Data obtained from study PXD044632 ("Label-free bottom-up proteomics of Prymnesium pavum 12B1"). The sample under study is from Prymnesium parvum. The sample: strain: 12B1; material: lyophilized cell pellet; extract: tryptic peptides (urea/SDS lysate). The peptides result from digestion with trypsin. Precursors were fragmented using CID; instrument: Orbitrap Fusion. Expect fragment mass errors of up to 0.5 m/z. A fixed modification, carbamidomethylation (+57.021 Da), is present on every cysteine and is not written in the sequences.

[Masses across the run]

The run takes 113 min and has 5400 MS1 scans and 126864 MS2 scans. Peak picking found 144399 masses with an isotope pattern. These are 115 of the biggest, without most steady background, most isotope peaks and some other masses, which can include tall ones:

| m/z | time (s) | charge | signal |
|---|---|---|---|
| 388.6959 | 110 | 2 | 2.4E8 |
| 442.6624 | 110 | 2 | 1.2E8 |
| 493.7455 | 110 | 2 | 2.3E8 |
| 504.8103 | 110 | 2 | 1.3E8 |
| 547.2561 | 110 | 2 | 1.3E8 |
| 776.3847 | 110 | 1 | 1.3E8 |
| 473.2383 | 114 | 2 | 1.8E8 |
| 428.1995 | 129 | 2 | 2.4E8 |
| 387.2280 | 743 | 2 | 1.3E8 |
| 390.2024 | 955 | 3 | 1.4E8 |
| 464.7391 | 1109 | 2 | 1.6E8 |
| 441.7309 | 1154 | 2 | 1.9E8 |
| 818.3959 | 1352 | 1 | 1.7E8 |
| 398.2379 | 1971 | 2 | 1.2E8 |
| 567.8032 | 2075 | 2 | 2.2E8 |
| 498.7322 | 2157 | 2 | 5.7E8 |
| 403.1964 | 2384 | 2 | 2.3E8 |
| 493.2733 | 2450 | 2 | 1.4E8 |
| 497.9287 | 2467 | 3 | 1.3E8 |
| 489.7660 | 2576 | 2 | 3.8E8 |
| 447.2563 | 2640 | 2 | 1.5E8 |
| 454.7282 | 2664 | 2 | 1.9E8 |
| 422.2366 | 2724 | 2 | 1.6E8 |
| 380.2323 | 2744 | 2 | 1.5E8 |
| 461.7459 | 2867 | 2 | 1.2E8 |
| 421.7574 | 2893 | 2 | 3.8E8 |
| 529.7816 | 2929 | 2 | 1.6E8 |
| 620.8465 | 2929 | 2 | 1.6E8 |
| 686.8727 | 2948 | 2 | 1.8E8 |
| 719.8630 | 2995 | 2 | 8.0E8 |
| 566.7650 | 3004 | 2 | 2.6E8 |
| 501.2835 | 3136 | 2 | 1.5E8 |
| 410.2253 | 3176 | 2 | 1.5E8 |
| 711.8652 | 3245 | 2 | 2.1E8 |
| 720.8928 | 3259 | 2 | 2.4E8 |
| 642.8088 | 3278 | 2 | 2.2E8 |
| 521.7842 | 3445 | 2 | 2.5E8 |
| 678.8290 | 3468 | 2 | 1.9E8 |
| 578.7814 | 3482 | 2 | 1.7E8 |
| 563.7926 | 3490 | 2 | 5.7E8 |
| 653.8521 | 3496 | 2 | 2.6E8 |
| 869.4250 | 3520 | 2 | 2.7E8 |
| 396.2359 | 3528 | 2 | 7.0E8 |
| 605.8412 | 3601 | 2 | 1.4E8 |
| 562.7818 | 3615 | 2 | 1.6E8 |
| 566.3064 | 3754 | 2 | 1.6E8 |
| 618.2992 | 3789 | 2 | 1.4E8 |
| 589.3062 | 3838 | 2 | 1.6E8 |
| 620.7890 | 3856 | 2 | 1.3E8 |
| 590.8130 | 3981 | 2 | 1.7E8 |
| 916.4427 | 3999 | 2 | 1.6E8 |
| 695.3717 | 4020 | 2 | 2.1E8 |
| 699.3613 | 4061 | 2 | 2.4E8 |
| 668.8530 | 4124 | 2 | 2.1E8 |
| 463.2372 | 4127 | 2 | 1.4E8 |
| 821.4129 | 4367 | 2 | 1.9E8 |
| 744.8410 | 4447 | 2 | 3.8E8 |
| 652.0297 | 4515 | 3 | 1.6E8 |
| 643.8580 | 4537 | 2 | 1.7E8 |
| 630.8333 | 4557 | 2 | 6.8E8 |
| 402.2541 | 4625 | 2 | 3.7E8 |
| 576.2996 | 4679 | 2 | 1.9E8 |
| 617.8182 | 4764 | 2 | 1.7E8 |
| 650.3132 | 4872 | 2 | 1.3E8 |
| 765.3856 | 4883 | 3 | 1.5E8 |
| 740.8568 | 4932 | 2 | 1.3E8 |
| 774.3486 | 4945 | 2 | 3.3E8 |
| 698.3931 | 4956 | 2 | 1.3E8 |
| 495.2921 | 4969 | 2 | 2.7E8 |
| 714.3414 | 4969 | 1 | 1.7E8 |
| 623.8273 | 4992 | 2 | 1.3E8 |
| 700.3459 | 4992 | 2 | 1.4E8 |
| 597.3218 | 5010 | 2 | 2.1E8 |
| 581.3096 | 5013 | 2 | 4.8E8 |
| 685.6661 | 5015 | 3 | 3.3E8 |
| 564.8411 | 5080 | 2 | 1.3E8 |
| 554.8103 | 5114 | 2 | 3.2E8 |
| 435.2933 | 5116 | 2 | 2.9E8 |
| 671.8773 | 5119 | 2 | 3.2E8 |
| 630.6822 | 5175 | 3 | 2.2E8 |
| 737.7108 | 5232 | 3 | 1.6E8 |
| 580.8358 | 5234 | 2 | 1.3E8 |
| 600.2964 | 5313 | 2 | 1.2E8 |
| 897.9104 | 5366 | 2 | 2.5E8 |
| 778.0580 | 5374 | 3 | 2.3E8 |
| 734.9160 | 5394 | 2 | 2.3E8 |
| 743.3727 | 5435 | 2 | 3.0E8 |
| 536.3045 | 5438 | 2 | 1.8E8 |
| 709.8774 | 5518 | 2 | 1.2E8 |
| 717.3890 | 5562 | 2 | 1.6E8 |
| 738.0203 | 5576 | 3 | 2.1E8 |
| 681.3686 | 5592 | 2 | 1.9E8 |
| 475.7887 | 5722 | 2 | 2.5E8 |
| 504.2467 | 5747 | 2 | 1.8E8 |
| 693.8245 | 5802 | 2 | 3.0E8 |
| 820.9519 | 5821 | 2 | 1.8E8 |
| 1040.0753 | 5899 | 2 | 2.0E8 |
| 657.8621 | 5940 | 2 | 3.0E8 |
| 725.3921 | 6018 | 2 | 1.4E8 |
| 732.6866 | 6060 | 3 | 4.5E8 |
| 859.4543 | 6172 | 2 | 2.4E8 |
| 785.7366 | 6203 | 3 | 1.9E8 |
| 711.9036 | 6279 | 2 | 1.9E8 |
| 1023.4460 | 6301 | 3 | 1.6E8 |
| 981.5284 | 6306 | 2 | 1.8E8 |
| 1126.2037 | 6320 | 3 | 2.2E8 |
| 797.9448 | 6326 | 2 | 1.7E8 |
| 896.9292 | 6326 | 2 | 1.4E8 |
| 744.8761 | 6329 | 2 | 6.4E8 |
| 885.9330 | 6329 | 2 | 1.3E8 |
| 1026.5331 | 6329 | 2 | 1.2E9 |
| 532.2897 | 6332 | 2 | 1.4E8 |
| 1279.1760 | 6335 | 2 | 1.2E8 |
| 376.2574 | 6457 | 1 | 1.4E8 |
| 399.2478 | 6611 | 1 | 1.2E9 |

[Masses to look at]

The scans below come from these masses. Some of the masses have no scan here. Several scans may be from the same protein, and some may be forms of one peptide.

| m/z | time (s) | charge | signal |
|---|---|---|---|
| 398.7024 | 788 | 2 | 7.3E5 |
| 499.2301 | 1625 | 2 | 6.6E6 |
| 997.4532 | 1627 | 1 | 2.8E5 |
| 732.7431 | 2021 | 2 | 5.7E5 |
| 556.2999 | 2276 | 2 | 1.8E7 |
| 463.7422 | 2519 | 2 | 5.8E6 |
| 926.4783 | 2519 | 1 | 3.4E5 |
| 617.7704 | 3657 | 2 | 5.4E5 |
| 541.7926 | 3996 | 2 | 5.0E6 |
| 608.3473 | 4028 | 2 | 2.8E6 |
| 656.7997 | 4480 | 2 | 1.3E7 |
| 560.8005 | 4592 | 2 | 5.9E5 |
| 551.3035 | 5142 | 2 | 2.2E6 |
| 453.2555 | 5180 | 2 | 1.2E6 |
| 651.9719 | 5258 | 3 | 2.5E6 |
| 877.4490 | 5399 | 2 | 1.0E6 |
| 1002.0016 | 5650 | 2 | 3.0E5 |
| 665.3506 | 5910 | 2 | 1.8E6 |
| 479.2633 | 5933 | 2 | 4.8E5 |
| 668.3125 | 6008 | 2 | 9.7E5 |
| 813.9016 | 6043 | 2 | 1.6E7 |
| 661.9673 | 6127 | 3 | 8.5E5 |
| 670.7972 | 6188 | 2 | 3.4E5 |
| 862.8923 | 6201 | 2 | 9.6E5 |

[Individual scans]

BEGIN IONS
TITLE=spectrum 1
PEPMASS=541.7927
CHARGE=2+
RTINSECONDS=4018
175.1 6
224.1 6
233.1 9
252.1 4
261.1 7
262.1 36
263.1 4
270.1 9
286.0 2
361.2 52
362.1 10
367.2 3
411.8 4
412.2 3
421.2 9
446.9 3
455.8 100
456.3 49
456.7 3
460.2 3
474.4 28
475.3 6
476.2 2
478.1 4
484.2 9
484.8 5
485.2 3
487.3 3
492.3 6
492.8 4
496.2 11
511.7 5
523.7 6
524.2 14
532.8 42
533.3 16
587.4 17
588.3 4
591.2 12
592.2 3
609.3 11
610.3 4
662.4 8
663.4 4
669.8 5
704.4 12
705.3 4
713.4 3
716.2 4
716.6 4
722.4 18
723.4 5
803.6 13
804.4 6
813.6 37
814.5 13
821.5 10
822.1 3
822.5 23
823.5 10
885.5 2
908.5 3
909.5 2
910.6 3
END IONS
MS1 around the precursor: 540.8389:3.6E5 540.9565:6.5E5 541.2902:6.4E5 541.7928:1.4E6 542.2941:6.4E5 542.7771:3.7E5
Peaks accounted for:
175.1 → y1
252.1 → b3-H2O
262.1 → y2
270.1 → b3
361.2 → y3
362.1 → y3 iso1
367.2 → b4
455.8 → y8++
474.4 → y4
475.3 → y4 iso1
484.2 → y9++
496.2 → b5
532.8 → parent-H2O++
587.4 → y5
588.3 → y5 iso1
591.2 → b6-H2O
592.2 → b6-H2O iso1
609.3 → b6
610.3 → b6 iso1
704.4 → b7-H2O
705.3 → b7-H2O iso1
716.6 → y6
722.4 → b7
723.4 → b7 iso1
813.6 → y7
814.5 → y7 iso1
821.5 → b8
908.5 → b9
909.5 → b9 iso1
910.6 → y8
Peptide matches:
#1 DGPPELIVSR | 0.99

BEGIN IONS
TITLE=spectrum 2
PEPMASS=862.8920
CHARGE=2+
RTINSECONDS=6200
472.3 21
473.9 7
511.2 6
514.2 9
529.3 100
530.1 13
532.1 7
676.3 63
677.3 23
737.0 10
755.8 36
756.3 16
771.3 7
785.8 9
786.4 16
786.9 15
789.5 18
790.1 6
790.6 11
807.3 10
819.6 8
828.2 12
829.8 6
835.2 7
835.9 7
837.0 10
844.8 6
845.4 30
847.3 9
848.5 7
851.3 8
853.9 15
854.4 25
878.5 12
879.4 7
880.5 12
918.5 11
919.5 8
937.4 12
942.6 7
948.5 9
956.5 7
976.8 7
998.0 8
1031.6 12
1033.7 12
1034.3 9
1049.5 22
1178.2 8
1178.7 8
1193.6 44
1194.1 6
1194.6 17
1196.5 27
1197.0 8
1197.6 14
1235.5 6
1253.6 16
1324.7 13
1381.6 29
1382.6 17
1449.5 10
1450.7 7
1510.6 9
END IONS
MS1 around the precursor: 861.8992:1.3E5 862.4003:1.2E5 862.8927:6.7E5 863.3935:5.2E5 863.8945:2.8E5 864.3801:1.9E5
Peaks accounted for:
472.3 → y4
511.2 → y5-H2O
514.2 → b5-H2O
529.3 → y5
532.1 → b5
676.3 → y6
677.3 → y6 iso1
755.8 → y13++
771.3 → y7-H2O
789.5 → y7
807.3 → b7
853.9 → parent-H2O++
918.5 → y8
919.5 → y8 iso1
1049.5 → b9
1193.6 → y10
1196.5 → b10
1235.5 → b11-H2O
1253.6 → b11
1324.7 → y11
1381.6 → y12
1382.6 → y12 iso1
1510.6 → y13
Peptide matches:
#1 TLEGMCDELFGPVEK | 0.99

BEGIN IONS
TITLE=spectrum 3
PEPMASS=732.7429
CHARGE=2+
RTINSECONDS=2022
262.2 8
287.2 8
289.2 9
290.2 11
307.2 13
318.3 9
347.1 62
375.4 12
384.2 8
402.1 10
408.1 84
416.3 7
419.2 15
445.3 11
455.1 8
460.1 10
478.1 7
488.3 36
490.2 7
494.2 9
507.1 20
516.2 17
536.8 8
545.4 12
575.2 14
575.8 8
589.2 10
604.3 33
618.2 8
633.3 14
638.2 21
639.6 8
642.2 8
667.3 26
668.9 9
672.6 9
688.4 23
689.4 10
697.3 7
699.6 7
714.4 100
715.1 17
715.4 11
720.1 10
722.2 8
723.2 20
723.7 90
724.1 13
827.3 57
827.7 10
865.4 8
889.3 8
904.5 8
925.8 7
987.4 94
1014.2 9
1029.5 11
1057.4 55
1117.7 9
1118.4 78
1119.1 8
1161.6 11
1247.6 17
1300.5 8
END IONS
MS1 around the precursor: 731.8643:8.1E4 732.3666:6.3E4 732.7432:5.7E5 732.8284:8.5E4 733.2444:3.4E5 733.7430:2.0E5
Peaks accounted for:
289.2 → y2-H2O
290.2 → y2-NH3
307.2 → y2
347.1 → b3
408.1 → y3
460.1 → b4-H2O
478.1 → b4
490.2 → y4-NH3
494.2 → y7++
638.2 → b5
667.3 → y5
723.7 → parent-H2O++
827.3 → y6
987.4 → y7
1057.4 → b8
1118.4 → y8
Peptide matches:
#1 CGEMCCCVTCK | 0.99

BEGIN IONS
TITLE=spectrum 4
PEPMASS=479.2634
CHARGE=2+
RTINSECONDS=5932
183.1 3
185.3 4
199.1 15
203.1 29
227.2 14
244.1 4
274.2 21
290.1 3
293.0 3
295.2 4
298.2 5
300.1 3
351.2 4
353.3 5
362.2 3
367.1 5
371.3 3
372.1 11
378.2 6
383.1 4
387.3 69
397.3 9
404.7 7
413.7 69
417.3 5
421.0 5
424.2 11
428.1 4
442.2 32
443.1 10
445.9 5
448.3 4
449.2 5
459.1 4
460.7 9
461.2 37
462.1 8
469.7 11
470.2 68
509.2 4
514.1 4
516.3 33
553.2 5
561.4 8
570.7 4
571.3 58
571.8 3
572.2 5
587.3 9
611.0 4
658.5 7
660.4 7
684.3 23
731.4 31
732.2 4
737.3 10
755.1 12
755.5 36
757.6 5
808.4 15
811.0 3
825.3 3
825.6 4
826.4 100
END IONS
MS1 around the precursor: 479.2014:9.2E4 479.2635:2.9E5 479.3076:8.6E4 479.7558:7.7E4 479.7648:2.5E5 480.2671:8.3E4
Peaks accounted for:
183.1 → b2-H2O
203.1 → y2
274.2 → y3
300.1 → b3
371.3 → b4
387.3 → y4
424.2 → b5-H2O
442.2 → b5
443.1 → b5 iso1
470.2 → parent-H2O++
516.3 → y5
553.2 → b6-H2O
571.3 → b6
587.3 → y6
658.5 → y7
684.3 → b7
755.5 → b8
808.4 → b9-H2O
826.4 → b9
Peptide matches:
#1 EAVAAEIAAL | 0.99

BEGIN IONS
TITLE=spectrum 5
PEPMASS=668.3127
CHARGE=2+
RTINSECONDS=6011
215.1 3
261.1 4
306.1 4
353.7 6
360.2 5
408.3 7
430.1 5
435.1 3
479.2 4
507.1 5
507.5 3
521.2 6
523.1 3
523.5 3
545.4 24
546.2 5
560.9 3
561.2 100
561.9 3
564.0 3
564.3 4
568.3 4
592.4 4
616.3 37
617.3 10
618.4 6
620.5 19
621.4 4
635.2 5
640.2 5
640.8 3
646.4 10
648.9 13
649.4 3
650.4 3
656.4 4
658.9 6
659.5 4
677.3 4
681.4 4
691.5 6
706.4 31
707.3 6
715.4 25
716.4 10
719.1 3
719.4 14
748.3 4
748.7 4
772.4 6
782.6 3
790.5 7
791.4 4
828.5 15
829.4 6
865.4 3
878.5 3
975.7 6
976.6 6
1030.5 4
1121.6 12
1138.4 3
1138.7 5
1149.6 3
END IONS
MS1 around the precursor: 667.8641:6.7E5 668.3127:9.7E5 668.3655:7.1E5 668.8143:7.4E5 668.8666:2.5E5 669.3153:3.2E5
Peaks accounted for:
215.1 → b2
306.1 → y2
435.1 → y3
561.2 → y9++
564.3 → y4
677.3 → y5
748.3 → y6
772.4 → b7
1030.5 → b9
1121.6 → y9
Peptide matches:
#1 DVPFEAIEEMR | 0.99

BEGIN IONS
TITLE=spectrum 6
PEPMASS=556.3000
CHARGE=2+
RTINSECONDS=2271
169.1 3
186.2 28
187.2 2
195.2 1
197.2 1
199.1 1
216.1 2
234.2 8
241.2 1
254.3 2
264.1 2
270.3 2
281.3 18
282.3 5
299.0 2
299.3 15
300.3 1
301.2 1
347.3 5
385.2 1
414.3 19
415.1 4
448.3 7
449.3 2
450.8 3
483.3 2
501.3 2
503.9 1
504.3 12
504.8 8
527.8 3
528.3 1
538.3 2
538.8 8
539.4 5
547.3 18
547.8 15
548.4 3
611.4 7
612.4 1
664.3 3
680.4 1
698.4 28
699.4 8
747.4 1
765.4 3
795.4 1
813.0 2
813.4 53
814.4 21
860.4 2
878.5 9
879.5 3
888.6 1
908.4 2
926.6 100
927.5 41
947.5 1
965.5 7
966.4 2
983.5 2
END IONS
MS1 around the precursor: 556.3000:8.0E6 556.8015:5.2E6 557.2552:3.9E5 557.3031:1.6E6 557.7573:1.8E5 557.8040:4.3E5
Peaks accounted for:
169.1 → b2-NH3
186.2 → b2
234.2 → y2
281.3 → b3-H2O
299.3 → b3
347.3 → y3
414.3 → b4
415.1 → b4 iso1
448.3 → y4
449.3 → y4 iso1
501.3 → b5
527.8 → y9++
547.3 → parent-H2O++
611.4 → y5
612.4 → y5 iso1
664.3 → b6
698.4 → y6
699.4 → y6 iso1
765.4 → b7
813.4 → y7
814.4 → y7 iso1
860.4 → b8-H2O
878.5 → b8
879.5 → b8 iso1
908.4 → y8-H2O
926.6 → y8
927.5 → y8 iso1
965.5 → b9
966.4 → b9 iso1
Peptide matches:
#1 GKLDSYTLSK | 0.99

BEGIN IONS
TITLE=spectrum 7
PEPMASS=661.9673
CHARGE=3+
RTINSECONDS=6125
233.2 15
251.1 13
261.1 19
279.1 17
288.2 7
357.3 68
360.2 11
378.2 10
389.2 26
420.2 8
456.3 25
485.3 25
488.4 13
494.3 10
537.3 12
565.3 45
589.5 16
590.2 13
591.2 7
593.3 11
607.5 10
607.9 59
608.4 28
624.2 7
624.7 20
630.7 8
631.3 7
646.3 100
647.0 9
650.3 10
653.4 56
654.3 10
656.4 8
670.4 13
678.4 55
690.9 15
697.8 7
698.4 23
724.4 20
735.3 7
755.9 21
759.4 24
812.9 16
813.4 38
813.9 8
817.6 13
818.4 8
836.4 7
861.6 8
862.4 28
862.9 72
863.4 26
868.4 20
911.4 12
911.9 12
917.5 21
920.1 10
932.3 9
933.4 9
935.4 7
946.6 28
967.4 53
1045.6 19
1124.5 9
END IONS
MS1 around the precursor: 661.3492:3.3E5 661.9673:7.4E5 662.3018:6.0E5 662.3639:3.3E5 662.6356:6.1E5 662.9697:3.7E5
Peaks accounted for:
233.2 → a2
261.1 → b2
360.2 → b3
389.2 → y3-H2O
494.3 → y4
590.2 → b5
591.2 → b5 iso1
593.3 → y5
607.9 → y16+++
624.7 → y11++
630.7 → b11++
697.8 → y12++
724.4 → y6
812.9 → y14++
861.6 → y7
862.4 → y15++
932.3 → y8
Peptide matches:
#1 YPVDDFPFAAHMVSMEK | 0.90

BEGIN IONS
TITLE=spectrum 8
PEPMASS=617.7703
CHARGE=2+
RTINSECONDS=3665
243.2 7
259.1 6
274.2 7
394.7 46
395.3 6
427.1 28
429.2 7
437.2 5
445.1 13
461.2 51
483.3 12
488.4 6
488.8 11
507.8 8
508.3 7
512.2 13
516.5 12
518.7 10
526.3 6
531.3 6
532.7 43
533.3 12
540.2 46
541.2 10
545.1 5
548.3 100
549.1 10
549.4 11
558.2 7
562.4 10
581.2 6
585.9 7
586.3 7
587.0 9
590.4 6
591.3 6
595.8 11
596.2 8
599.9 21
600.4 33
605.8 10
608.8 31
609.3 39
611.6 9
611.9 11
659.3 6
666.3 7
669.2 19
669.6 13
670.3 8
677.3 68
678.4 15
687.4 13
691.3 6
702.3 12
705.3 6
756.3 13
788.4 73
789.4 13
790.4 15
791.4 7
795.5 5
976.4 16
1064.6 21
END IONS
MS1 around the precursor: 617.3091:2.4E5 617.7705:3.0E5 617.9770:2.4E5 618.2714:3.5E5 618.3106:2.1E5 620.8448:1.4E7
Peaks accounted for:
259.1 → b2
427.1 → b3-H2O
445.1 → b3
461.2 → y4
488.8 → y8++
531.3 → y5-NH3
540.2 → b4-H2O
541.2 → b4-H2O iso1
548.3 → y5
558.2 → b4
608.8 → parent-H2O++
669.2 → b5-H2O
677.3 → y6
678.4 → y6 iso1
687.4 → b5
756.3 → b6-H2O
790.4 → y7
791.4 → y7 iso1
976.4 → y8
Peptide matches:
#1 EEWLESPGCK | 0.99

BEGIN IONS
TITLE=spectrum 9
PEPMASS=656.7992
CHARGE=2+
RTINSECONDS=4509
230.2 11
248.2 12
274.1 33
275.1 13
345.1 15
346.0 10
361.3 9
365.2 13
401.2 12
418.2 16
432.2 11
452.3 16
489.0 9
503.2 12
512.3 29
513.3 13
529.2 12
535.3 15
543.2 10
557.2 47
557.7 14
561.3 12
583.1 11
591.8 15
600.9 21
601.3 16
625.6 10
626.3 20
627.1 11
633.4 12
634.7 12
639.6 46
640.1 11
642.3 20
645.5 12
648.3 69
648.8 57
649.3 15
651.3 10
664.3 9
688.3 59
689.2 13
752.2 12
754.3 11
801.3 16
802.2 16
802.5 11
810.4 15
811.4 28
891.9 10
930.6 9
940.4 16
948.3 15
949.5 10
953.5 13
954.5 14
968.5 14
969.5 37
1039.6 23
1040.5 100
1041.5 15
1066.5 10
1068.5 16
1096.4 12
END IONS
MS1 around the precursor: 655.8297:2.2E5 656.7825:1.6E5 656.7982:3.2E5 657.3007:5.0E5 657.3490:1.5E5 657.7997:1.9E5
Peaks accounted for:
230.2 → y2-H2O
248.2 → y2
274.1 → b2
345.1 → b3
432.2 → b4
452.3 → y4
543.2 → b5-H2O
561.3 → b5
648.3 → parent-H2O++
752.2 → y6
968.5 → y8
1039.6 → y9
Peptide matches:
#1 LCASENWGFTK | 0.99

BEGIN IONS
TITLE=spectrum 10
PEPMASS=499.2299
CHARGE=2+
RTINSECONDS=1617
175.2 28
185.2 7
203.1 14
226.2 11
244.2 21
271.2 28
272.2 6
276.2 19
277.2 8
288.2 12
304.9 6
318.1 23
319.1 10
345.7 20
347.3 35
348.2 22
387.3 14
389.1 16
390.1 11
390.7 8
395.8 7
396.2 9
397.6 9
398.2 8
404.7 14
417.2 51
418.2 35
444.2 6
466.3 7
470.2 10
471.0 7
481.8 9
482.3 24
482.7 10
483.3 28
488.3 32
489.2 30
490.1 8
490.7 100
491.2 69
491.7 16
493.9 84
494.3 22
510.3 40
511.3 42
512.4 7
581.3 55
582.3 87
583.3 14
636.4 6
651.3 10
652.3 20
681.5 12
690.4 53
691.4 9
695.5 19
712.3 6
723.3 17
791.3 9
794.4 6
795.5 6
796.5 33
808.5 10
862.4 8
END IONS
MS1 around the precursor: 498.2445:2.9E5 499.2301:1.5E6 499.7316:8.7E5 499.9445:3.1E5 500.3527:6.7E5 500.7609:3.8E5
Peaks accounted for:
175.2 → y1
185.2 → b2-H2O
203.1 → b2
276.2 → y2
318.1 → b3
347.3 → y3
398.2 → y7++
417.2 → b4
470.2 → b5-H2O
488.3 → b5
510.3 → y4
581.3 → y5
651.3 → b6
795.5 → y7
Peptide matches:
#1 SDDVAYATR | 0.99

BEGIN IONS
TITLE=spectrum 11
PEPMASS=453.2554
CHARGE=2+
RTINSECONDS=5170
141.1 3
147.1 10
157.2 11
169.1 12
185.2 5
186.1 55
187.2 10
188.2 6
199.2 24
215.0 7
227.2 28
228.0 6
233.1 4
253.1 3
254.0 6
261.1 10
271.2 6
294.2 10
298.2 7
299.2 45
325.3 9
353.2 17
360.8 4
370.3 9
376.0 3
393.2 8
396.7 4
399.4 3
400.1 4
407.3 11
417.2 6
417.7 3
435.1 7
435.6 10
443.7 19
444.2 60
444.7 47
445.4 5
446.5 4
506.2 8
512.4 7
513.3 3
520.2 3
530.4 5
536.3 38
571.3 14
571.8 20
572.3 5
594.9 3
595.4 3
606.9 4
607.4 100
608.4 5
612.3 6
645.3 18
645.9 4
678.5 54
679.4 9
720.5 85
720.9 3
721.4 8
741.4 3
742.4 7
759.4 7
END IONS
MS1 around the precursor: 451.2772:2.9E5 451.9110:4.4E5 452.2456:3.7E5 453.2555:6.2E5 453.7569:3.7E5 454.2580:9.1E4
Peaks accounted for:
147.1 → y1
169.1 → b2-NH3
186.1 → b2
271.2 → a3
294.2 → y2
299.2 → b3
353.2 → b4-NH3
370.3 → b4
407.3 → y3
417.7 → y7++
444.2 → parent-H2O++
536.3 → y4
595.4 → b6-NH3
607.4 → y5
608.4 → y5 iso1
612.3 → b6
720.5 → y6
741.4 → b7-H2O
742.4 → b7-NH3
759.4 → b7
Peptide matches:
#1 ANLAELFK | 0.99

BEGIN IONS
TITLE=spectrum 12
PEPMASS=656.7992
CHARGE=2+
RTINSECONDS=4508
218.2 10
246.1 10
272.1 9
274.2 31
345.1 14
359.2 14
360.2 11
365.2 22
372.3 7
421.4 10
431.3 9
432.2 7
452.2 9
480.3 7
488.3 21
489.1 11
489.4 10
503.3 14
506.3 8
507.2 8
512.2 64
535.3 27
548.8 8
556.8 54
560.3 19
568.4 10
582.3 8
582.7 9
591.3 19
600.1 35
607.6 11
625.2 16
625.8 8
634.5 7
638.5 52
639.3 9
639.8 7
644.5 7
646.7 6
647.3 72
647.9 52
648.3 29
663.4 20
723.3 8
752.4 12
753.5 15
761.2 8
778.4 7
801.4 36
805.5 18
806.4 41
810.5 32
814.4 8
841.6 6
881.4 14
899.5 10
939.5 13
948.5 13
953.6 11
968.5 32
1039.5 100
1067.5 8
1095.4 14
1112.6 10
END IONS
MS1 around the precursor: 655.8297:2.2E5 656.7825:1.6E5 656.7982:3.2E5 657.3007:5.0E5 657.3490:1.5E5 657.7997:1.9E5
The same precursor as scan 9 and at about the same time. The peaks in common include that scan's b2, b3, y4, y6, y8 and y9.
Peaks accounted for:
246.1 → a2
274.2 → b2
345.1 → b3
452.2 → y4
647.9 → parent-H2O++
752.4 → y6
881.4 → y7
968.5 → y8
1039.5 → y9
Peptide matches:
#1 LCASENWGFTK | 0.99

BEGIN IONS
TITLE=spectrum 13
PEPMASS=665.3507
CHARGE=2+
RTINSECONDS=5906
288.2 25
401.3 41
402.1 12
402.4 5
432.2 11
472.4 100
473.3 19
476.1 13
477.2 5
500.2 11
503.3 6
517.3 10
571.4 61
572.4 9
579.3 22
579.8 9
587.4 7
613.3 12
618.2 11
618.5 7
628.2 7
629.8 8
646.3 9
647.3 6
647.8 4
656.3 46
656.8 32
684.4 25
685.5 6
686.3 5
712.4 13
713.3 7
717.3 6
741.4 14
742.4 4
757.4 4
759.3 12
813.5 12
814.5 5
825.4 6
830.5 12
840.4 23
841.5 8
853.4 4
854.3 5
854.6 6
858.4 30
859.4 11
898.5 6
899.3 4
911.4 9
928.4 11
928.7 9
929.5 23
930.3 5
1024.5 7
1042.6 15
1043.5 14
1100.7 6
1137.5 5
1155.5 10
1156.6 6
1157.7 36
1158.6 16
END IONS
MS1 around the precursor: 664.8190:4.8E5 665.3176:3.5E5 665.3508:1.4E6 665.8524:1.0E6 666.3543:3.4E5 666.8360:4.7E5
Peaks accounted for:
288.2 → y2
401.3 → y3
472.4 → y4
473.3 → y4 iso1
517.3 → b6
571.4 → y5
572.4 → y5 iso1
579.3 → y11++
628.2 → b7-H2O
629.8 → y12++
646.3 → b7
656.3 → parent-H2O++
684.4 → y6
685.5 → y6 iso1
741.4 → b8-H2O
742.4 → b8-H2O iso1
759.3 → b8
813.5 → y7
814.5 → y7 iso1
840.4 → b9-H2O
841.5 → b9-H2O iso1
858.4 → b9
859.4 → b9 iso1
911.4 → b10-H2O
929.5 → b10
930.3 → b10 iso1
1024.5 → b11-H2O
1042.6 → b11
1100.7 → y10
1137.5 → b12-H2O
1155.5 → b12
1156.6 → b12 iso1
1157.7 → y11
1158.6 → y11 iso1
Peptide matches:
#1 ATGGDDELVALLR | 0.99

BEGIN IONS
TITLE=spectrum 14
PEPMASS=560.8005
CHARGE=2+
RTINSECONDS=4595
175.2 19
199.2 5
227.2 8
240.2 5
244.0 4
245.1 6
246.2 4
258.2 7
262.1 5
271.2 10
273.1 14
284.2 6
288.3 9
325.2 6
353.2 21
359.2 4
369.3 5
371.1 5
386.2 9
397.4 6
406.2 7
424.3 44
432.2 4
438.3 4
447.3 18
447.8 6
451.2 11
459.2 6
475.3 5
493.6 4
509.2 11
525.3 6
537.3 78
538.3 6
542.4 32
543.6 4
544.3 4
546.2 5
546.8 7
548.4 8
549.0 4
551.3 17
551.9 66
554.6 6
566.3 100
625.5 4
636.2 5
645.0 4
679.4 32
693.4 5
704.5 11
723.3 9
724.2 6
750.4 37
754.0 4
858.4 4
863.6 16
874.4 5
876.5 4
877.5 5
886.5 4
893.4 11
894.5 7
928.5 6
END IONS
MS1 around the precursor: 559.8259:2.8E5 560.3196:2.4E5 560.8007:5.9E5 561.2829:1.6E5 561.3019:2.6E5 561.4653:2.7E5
Peaks accounted for:
175.2 → y1
240.2 → b2-H2O
258.2 → b2
271.2 → y2-NH3
288.3 → y2
353.2 → b3-H2O
371.1 → b3
424.3 → b4-H2O
451.2 → y3
537.3 → b5-H2O
551.9 → parent-H2O++
566.3 → y4
679.4 → y5
750.4 → y6
863.6 → y7
928.5 → b8-H2O
Peptide matches:
#1 EQIAIDYIR | 0.99

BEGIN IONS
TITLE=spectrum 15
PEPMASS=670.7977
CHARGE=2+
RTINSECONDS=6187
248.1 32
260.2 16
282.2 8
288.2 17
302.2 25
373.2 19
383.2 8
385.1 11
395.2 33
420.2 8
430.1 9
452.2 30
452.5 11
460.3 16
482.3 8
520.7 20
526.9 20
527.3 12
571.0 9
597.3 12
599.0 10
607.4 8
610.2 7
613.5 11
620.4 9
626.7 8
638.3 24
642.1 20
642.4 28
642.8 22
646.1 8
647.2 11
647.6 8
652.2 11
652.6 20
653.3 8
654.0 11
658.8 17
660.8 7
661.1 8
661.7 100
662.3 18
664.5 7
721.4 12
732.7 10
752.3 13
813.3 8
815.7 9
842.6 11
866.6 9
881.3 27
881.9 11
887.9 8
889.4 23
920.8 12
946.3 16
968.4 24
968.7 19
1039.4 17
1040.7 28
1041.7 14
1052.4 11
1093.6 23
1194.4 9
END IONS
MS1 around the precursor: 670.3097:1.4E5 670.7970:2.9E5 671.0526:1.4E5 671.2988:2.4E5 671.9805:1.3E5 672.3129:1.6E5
Against scan 9, the neutral mass is about 28.00 Da heavier. Recurring here: that scan's y2, y4, y6, y8 and y9. Shifted by that mass: scan 9's b2 to 302.2, b3 to 373.2, b4 to 460.3.
Peaks accounted for:
248.1 → y2
302.2 → b2
373.2 → b3
395.2 → y3
452.2 → y4
460.3 → b4
638.3 → y5
661.7 → parent-H2O++
752.3 → y6
881.3 → y7
889.4 → b7
946.3 → b8
968.4 → y8
1039.4 → y9
1093.6 → b9
1194.4 → b10
Peptide matches:
#1 (+27.99)-LCASENWGFTK | 0.90

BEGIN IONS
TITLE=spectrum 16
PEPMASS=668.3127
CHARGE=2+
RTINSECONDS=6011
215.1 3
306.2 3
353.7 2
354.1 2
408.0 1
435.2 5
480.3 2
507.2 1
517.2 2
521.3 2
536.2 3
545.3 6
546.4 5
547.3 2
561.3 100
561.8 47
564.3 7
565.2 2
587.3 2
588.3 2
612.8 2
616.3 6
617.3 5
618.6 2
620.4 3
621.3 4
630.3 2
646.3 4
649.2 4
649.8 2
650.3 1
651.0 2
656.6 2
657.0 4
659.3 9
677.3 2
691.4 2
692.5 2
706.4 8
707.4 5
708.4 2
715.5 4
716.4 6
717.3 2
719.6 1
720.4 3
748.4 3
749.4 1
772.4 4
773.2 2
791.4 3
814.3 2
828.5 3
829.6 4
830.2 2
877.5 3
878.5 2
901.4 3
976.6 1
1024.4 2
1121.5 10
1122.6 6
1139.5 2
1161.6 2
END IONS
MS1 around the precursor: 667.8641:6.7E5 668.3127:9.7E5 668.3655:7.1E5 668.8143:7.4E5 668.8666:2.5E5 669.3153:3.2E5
Same precursor as scan 5 and at about the same time. Shared peaks include scan 5's b2, b7, y2, y3, y4, y6, y9 and y9++.
Peaks accounted for:
215.1 → b2
306.2 → y2
435.2 → y3
561.3 → y9++
564.3 → y4
565.2 → y4 iso1
588.3 → b5
748.4 → y6
749.4 → y6 iso1
772.4 → b7
877.5 → y7
878.5 → y7 iso1
901.4 → b8
1121.5 → y9
1122.6 → y9 iso1
1161.6 → b10
Peptide matches:
#1 DVPFEAIEEMR | 0.99

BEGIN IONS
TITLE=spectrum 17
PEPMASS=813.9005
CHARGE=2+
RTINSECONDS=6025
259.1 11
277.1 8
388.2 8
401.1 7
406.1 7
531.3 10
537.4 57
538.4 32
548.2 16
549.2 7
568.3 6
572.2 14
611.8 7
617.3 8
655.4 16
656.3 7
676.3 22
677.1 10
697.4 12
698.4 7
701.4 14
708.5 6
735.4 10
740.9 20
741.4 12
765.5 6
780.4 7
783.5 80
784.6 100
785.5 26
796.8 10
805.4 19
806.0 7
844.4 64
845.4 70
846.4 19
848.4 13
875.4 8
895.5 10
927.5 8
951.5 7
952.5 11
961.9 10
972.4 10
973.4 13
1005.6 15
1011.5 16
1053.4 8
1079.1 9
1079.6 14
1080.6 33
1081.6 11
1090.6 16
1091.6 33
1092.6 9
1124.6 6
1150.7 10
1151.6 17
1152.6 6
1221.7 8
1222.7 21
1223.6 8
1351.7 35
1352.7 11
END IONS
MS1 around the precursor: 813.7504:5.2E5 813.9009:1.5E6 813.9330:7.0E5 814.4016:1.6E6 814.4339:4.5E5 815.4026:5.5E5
Peaks accounted for:
259.1 → y2-H2O
277.1 → y2
388.2 → y3-H2O
406.1 → y3
548.2 → y5
549.2 → y5 iso1
655.4 → b6
656.3 → b6 iso1
676.3 → y6
765.5 → b7-H2O
783.5 → b7
844.4 → y8
951.5 → b9
972.4 → y9
1079.6 → b10
1150.7 → b11
1221.7 → b12
Peptide matches:
#1 LPLSMLQPAQAAEEE | 0.99

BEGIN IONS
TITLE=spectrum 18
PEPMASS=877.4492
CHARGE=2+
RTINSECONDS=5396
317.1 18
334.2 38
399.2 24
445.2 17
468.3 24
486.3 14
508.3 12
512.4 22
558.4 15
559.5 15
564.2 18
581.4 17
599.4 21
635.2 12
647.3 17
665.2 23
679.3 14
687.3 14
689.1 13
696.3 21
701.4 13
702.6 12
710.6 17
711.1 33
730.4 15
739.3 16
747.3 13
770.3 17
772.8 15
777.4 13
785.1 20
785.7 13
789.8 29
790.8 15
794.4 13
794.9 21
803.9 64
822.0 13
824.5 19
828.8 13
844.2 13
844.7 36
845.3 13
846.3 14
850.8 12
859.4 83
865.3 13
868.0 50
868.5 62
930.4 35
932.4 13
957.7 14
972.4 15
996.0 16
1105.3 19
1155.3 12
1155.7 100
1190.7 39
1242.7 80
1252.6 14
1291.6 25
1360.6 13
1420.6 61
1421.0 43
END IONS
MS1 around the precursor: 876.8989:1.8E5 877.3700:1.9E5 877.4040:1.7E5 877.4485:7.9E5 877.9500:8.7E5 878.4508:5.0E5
Peaks accounted for:
334.2 → y2
399.2 → b4
445.2 → y3-H2O
512.4 → b5
564.2 → y4
581.4 → b6-H2O
599.4 → b6
647.3 → y5-H2O
665.2 → y5
696.3 → b7
711.1 → b14++
803.9 → b15++
824.5 → b8
868.5 → parent-H2O++
930.4 → y8
1155.7 → y10
1190.7 → b12
1242.7 → y11
1291.6 → b13
1420.6 → b14
Peptide matches:
#1 VALDISPKPPATTEWE | 0.99

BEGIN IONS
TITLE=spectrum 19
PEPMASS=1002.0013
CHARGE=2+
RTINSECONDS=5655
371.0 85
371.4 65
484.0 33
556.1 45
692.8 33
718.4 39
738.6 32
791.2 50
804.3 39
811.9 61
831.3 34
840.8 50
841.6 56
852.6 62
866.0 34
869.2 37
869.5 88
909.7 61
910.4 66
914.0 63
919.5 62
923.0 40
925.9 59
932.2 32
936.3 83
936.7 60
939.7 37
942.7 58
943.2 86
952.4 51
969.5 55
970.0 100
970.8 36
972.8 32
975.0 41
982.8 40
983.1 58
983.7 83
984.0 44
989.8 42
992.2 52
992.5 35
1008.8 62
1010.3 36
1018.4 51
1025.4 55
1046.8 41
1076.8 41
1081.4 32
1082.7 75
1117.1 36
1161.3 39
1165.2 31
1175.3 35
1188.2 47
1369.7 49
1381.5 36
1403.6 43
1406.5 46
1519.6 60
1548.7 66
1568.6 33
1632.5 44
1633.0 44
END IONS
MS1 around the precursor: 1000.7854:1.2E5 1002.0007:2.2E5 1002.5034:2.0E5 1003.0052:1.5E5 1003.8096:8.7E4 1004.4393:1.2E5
Peaks accounted for:
371.0 → y3
869.5 → y8
1082.7 → y10
1369.7 → y13
1406.5 → b13
1519.6 → b14
Peptide matches:
#1 ICAECSSLNVSANLLPVR | 0.90

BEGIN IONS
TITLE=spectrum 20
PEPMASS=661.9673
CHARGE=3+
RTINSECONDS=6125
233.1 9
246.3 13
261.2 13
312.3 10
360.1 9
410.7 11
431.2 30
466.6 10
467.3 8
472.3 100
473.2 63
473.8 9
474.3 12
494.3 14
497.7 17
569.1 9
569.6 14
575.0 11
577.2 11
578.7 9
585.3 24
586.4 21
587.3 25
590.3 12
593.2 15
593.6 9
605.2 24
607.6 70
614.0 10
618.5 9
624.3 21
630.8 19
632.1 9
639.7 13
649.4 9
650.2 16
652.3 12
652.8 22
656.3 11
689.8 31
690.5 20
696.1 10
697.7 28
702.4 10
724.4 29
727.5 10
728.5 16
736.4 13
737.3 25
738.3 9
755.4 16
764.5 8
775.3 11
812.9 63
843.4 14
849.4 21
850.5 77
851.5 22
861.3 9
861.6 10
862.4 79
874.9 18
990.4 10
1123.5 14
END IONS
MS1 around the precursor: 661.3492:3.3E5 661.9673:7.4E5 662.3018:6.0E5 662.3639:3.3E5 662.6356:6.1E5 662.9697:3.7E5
The same precursor as scan 7 and at about the same time. Recurring here: scan 7's y4, y5, y6, y7, y11++, y14++, y15++ and y16+++.
Peaks accounted for:
233.1 → a2
261.2 → b2
360.1 → b3
431.2 → y7++
466.6 → y8++
494.3 → y4
590.3 → b5
593.2 → y5
607.6 → y16+++
624.3 → y11++
630.8 → b11++
724.4 → y6
737.3 → b6
738.3 → b6 iso1
755.4 → y13++
812.9 → y14++
861.6 → y7
862.4 → y15++
1123.5 → b10
Peptide matches:
#1 YPVDDFPFAAHMVSMEK | 0.99

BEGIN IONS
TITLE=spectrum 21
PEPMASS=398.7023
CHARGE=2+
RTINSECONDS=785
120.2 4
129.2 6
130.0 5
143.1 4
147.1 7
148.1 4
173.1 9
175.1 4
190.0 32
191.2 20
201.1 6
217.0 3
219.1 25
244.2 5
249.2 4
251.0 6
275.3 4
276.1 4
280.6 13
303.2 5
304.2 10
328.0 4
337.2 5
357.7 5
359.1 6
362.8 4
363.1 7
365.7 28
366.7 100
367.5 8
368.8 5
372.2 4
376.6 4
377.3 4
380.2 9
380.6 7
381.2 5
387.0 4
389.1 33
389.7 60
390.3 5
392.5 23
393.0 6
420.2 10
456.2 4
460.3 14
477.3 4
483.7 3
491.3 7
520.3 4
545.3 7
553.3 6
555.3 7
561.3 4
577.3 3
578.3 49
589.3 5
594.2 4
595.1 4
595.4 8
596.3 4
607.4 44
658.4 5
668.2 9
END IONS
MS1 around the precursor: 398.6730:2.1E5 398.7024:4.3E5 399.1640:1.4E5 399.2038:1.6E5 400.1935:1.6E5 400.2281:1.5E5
Peaks accounted for: nothing assigned
Peptide matches: unknown

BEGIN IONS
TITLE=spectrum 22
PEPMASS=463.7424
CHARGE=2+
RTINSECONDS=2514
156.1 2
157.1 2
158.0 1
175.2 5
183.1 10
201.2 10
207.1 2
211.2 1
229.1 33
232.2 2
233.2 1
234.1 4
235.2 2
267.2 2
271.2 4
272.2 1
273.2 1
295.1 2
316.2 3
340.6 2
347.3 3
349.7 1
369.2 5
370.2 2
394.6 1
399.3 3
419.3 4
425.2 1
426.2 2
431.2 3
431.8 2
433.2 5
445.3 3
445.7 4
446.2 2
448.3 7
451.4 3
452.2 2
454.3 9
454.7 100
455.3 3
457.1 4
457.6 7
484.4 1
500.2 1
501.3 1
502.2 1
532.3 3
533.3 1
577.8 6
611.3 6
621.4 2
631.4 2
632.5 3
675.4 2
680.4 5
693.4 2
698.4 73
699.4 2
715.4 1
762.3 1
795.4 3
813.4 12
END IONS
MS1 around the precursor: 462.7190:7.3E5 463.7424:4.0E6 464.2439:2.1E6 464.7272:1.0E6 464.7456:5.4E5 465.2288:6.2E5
Against scan 6, this peptide measures about 185.12 Da lighter. Recurring here: that scan's y2, y3, y4, y5, y6 and y7. Moved by the same mass: that scan's b4 to 229.1 (b2 here), b5 to 316.2 (b3 here), b8 to 693.4 (b6 here).
Peaks accounted for:
201.2 → a2
229.1 → b2
234.1 → y2
316.2 → b3
347.3 → y3
431.2 → y4-NH3
448.3 → y4
454.7 → parent-H2O++
611.3 → y5
680.4 → y6-H2O
693.4 → b6
698.4 → y6
699.4 → y6 iso1
795.4 → y7-H2O
813.4 → y7
Peptide matches:
#1 LDSYTLSK | 0.99

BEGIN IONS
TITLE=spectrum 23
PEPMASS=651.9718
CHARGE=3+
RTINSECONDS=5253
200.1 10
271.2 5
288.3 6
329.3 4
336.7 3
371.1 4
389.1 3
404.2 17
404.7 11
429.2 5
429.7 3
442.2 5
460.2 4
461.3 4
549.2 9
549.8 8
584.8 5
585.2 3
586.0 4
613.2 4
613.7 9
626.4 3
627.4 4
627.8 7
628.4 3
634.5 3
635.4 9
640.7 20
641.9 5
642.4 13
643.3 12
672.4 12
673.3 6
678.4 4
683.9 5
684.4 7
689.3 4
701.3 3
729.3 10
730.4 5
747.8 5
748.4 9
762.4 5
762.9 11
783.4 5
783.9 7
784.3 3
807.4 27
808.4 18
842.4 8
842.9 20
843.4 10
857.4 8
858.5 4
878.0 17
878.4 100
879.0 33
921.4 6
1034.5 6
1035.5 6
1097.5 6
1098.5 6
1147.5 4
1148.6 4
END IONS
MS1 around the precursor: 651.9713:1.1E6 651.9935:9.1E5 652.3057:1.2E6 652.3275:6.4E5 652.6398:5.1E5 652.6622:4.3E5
Peaks accounted for:
200.1 → b2
271.2 → b3
329.3 → y3
404.2 → y7++
613.7 → b11-H2O++
762.4 → y13++
807.4 → y7
842.9 → y14++
878.0 → y15++
921.4 → b8
1034.5 → b9
1147.5 → b10
Peptide matches:
#1 AQACFDDLLIPEDHPGR | 0.99

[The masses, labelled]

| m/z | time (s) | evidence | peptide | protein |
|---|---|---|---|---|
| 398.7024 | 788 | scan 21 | no label | - |
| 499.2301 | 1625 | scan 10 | SDDVAYATR | Uroporphyrinogen decarboxylase (A0AB34K2Q5) |
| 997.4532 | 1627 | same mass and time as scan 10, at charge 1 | SDDVAYATR | Uroporphyrinogen decarboxylase (A0AB34K2Q5) |
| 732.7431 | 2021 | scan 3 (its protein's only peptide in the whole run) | CGEMCCCVTCK | Uncharacterized protein (A0AB34J367) (rests on one peptide) |
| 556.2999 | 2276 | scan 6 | GKLDSYTLSK | Ribosomal protein L10e/L16 domain-containing protein (A0AB34J8C3) |
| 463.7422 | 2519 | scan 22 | LDSYTLSK | Ribosomal protein L10e/L16 domain-containing protein (A0AB34J8C3) |
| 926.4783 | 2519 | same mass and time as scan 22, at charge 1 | LDSYTLSK | Ribosomal protein L10e/L16 domain-containing protein (A0AB34J8C3) |
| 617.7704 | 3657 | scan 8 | EEWLESPGCK | phenylalanine--tRNA ligase (A0AB34JSA5) |
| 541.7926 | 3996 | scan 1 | DGPPELIVSR | Uroporphyrinogen decarboxylase (A0AB34K2Q5) |
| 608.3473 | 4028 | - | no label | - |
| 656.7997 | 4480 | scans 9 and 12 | LCASENWGFTK | Ribosomal protein L10e/L16 domain-containing protein (A0AB34J8C3) |
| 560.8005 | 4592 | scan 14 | EQIAIDYIR | GMP synthase (glutamine-hydrolyzing) (A0AB34K0I9) |
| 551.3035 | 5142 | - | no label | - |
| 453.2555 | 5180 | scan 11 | ANLAELFK | CCDC113/CCDC96 coiled-coil domain-containing protein (A0AB34I9R8) |
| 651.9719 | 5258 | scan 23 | AQACFDDLLIPEDHPGR | phenylalanine--tRNA ligase (A0AB34JSA5) |
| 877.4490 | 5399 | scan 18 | VALDISPKPPATTEWE | GMP synthase (glutamine-hydrolyzing) (A0AB34K0I9) |
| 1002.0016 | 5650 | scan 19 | ICAECSSLNVSANLLPVR | GMP synthase (glutamine-hydrolyzing) (A0AB34K0I9) |
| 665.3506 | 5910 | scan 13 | ATGGDDELVALLR | Uncharacterized protein (A0AB34IP37) |
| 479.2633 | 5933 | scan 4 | EAVAAEIAAL | Uncharacterized protein (A0AB34IP37) |
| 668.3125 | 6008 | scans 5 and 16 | DVPFEAIEEMR | GMP synthase (glutamine-hydrolyzing) (A0AB34K0I9) |
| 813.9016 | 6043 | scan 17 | LPLSMLQPAQAAEEE | Ribosomal protein L10e/L16 domain-containing protein (A0AB34J8C3) |
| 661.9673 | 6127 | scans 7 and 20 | YPVDDFPFAAHMVSMEK | Ribosomal protein L10e/L16 domain-containing protein (A0AB34J8C3) |
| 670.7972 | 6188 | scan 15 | (+27.99)-LCASENWGFTK | Ribosomal protein L10e/L16 domain-containing protein (A0AB34J8C3) |
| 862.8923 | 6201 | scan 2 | TLEGMCDELFGPVEK | phenylalanine--tRNA ligase (A0AB34JSA5) |

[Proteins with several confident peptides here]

- Scans 1 and 10: 2 peptides of Uroporphyrinogen decarboxylase (AB1Y20_009856, A0AB34K2Q5). These scans cover residues 50-58 and 364-373 of its 415 residues.
- Scans 2, 8 and 23: 3 peptides of phenylalanine--tRNA ligase (AB1Y20_018735, A0AB34JSA5). These scans cover residues 121-137, 221-230 and 239-253 of its 438 residues.
- Scans 4 and 13: 2 peptides of Uncharacterized protein (AB1Y20_011275, A0AB34IP37). These scans cover residues 337-349 and 353-362 of its 362 residues.
- Scans 5, 14, 16, 18 and 19: 4 peptides of GMP synthase (glutamine-hydrolyzing) (AB1Y20_015464, A0AB34K0I9). These scans cover residues 200-208, 438-455, 577-587 and 599-614 of its 614 residues.
- Scans 6, 7, 9, 12, 15, 17, 20 and 22: 5 peptides of Ribosomal protein L10e/L16 domain-containing protein (AB1Y20_003909, A0AB34J8C3). These scans cover residues 41-57, 165-175 and 204-228 of its 228 residues.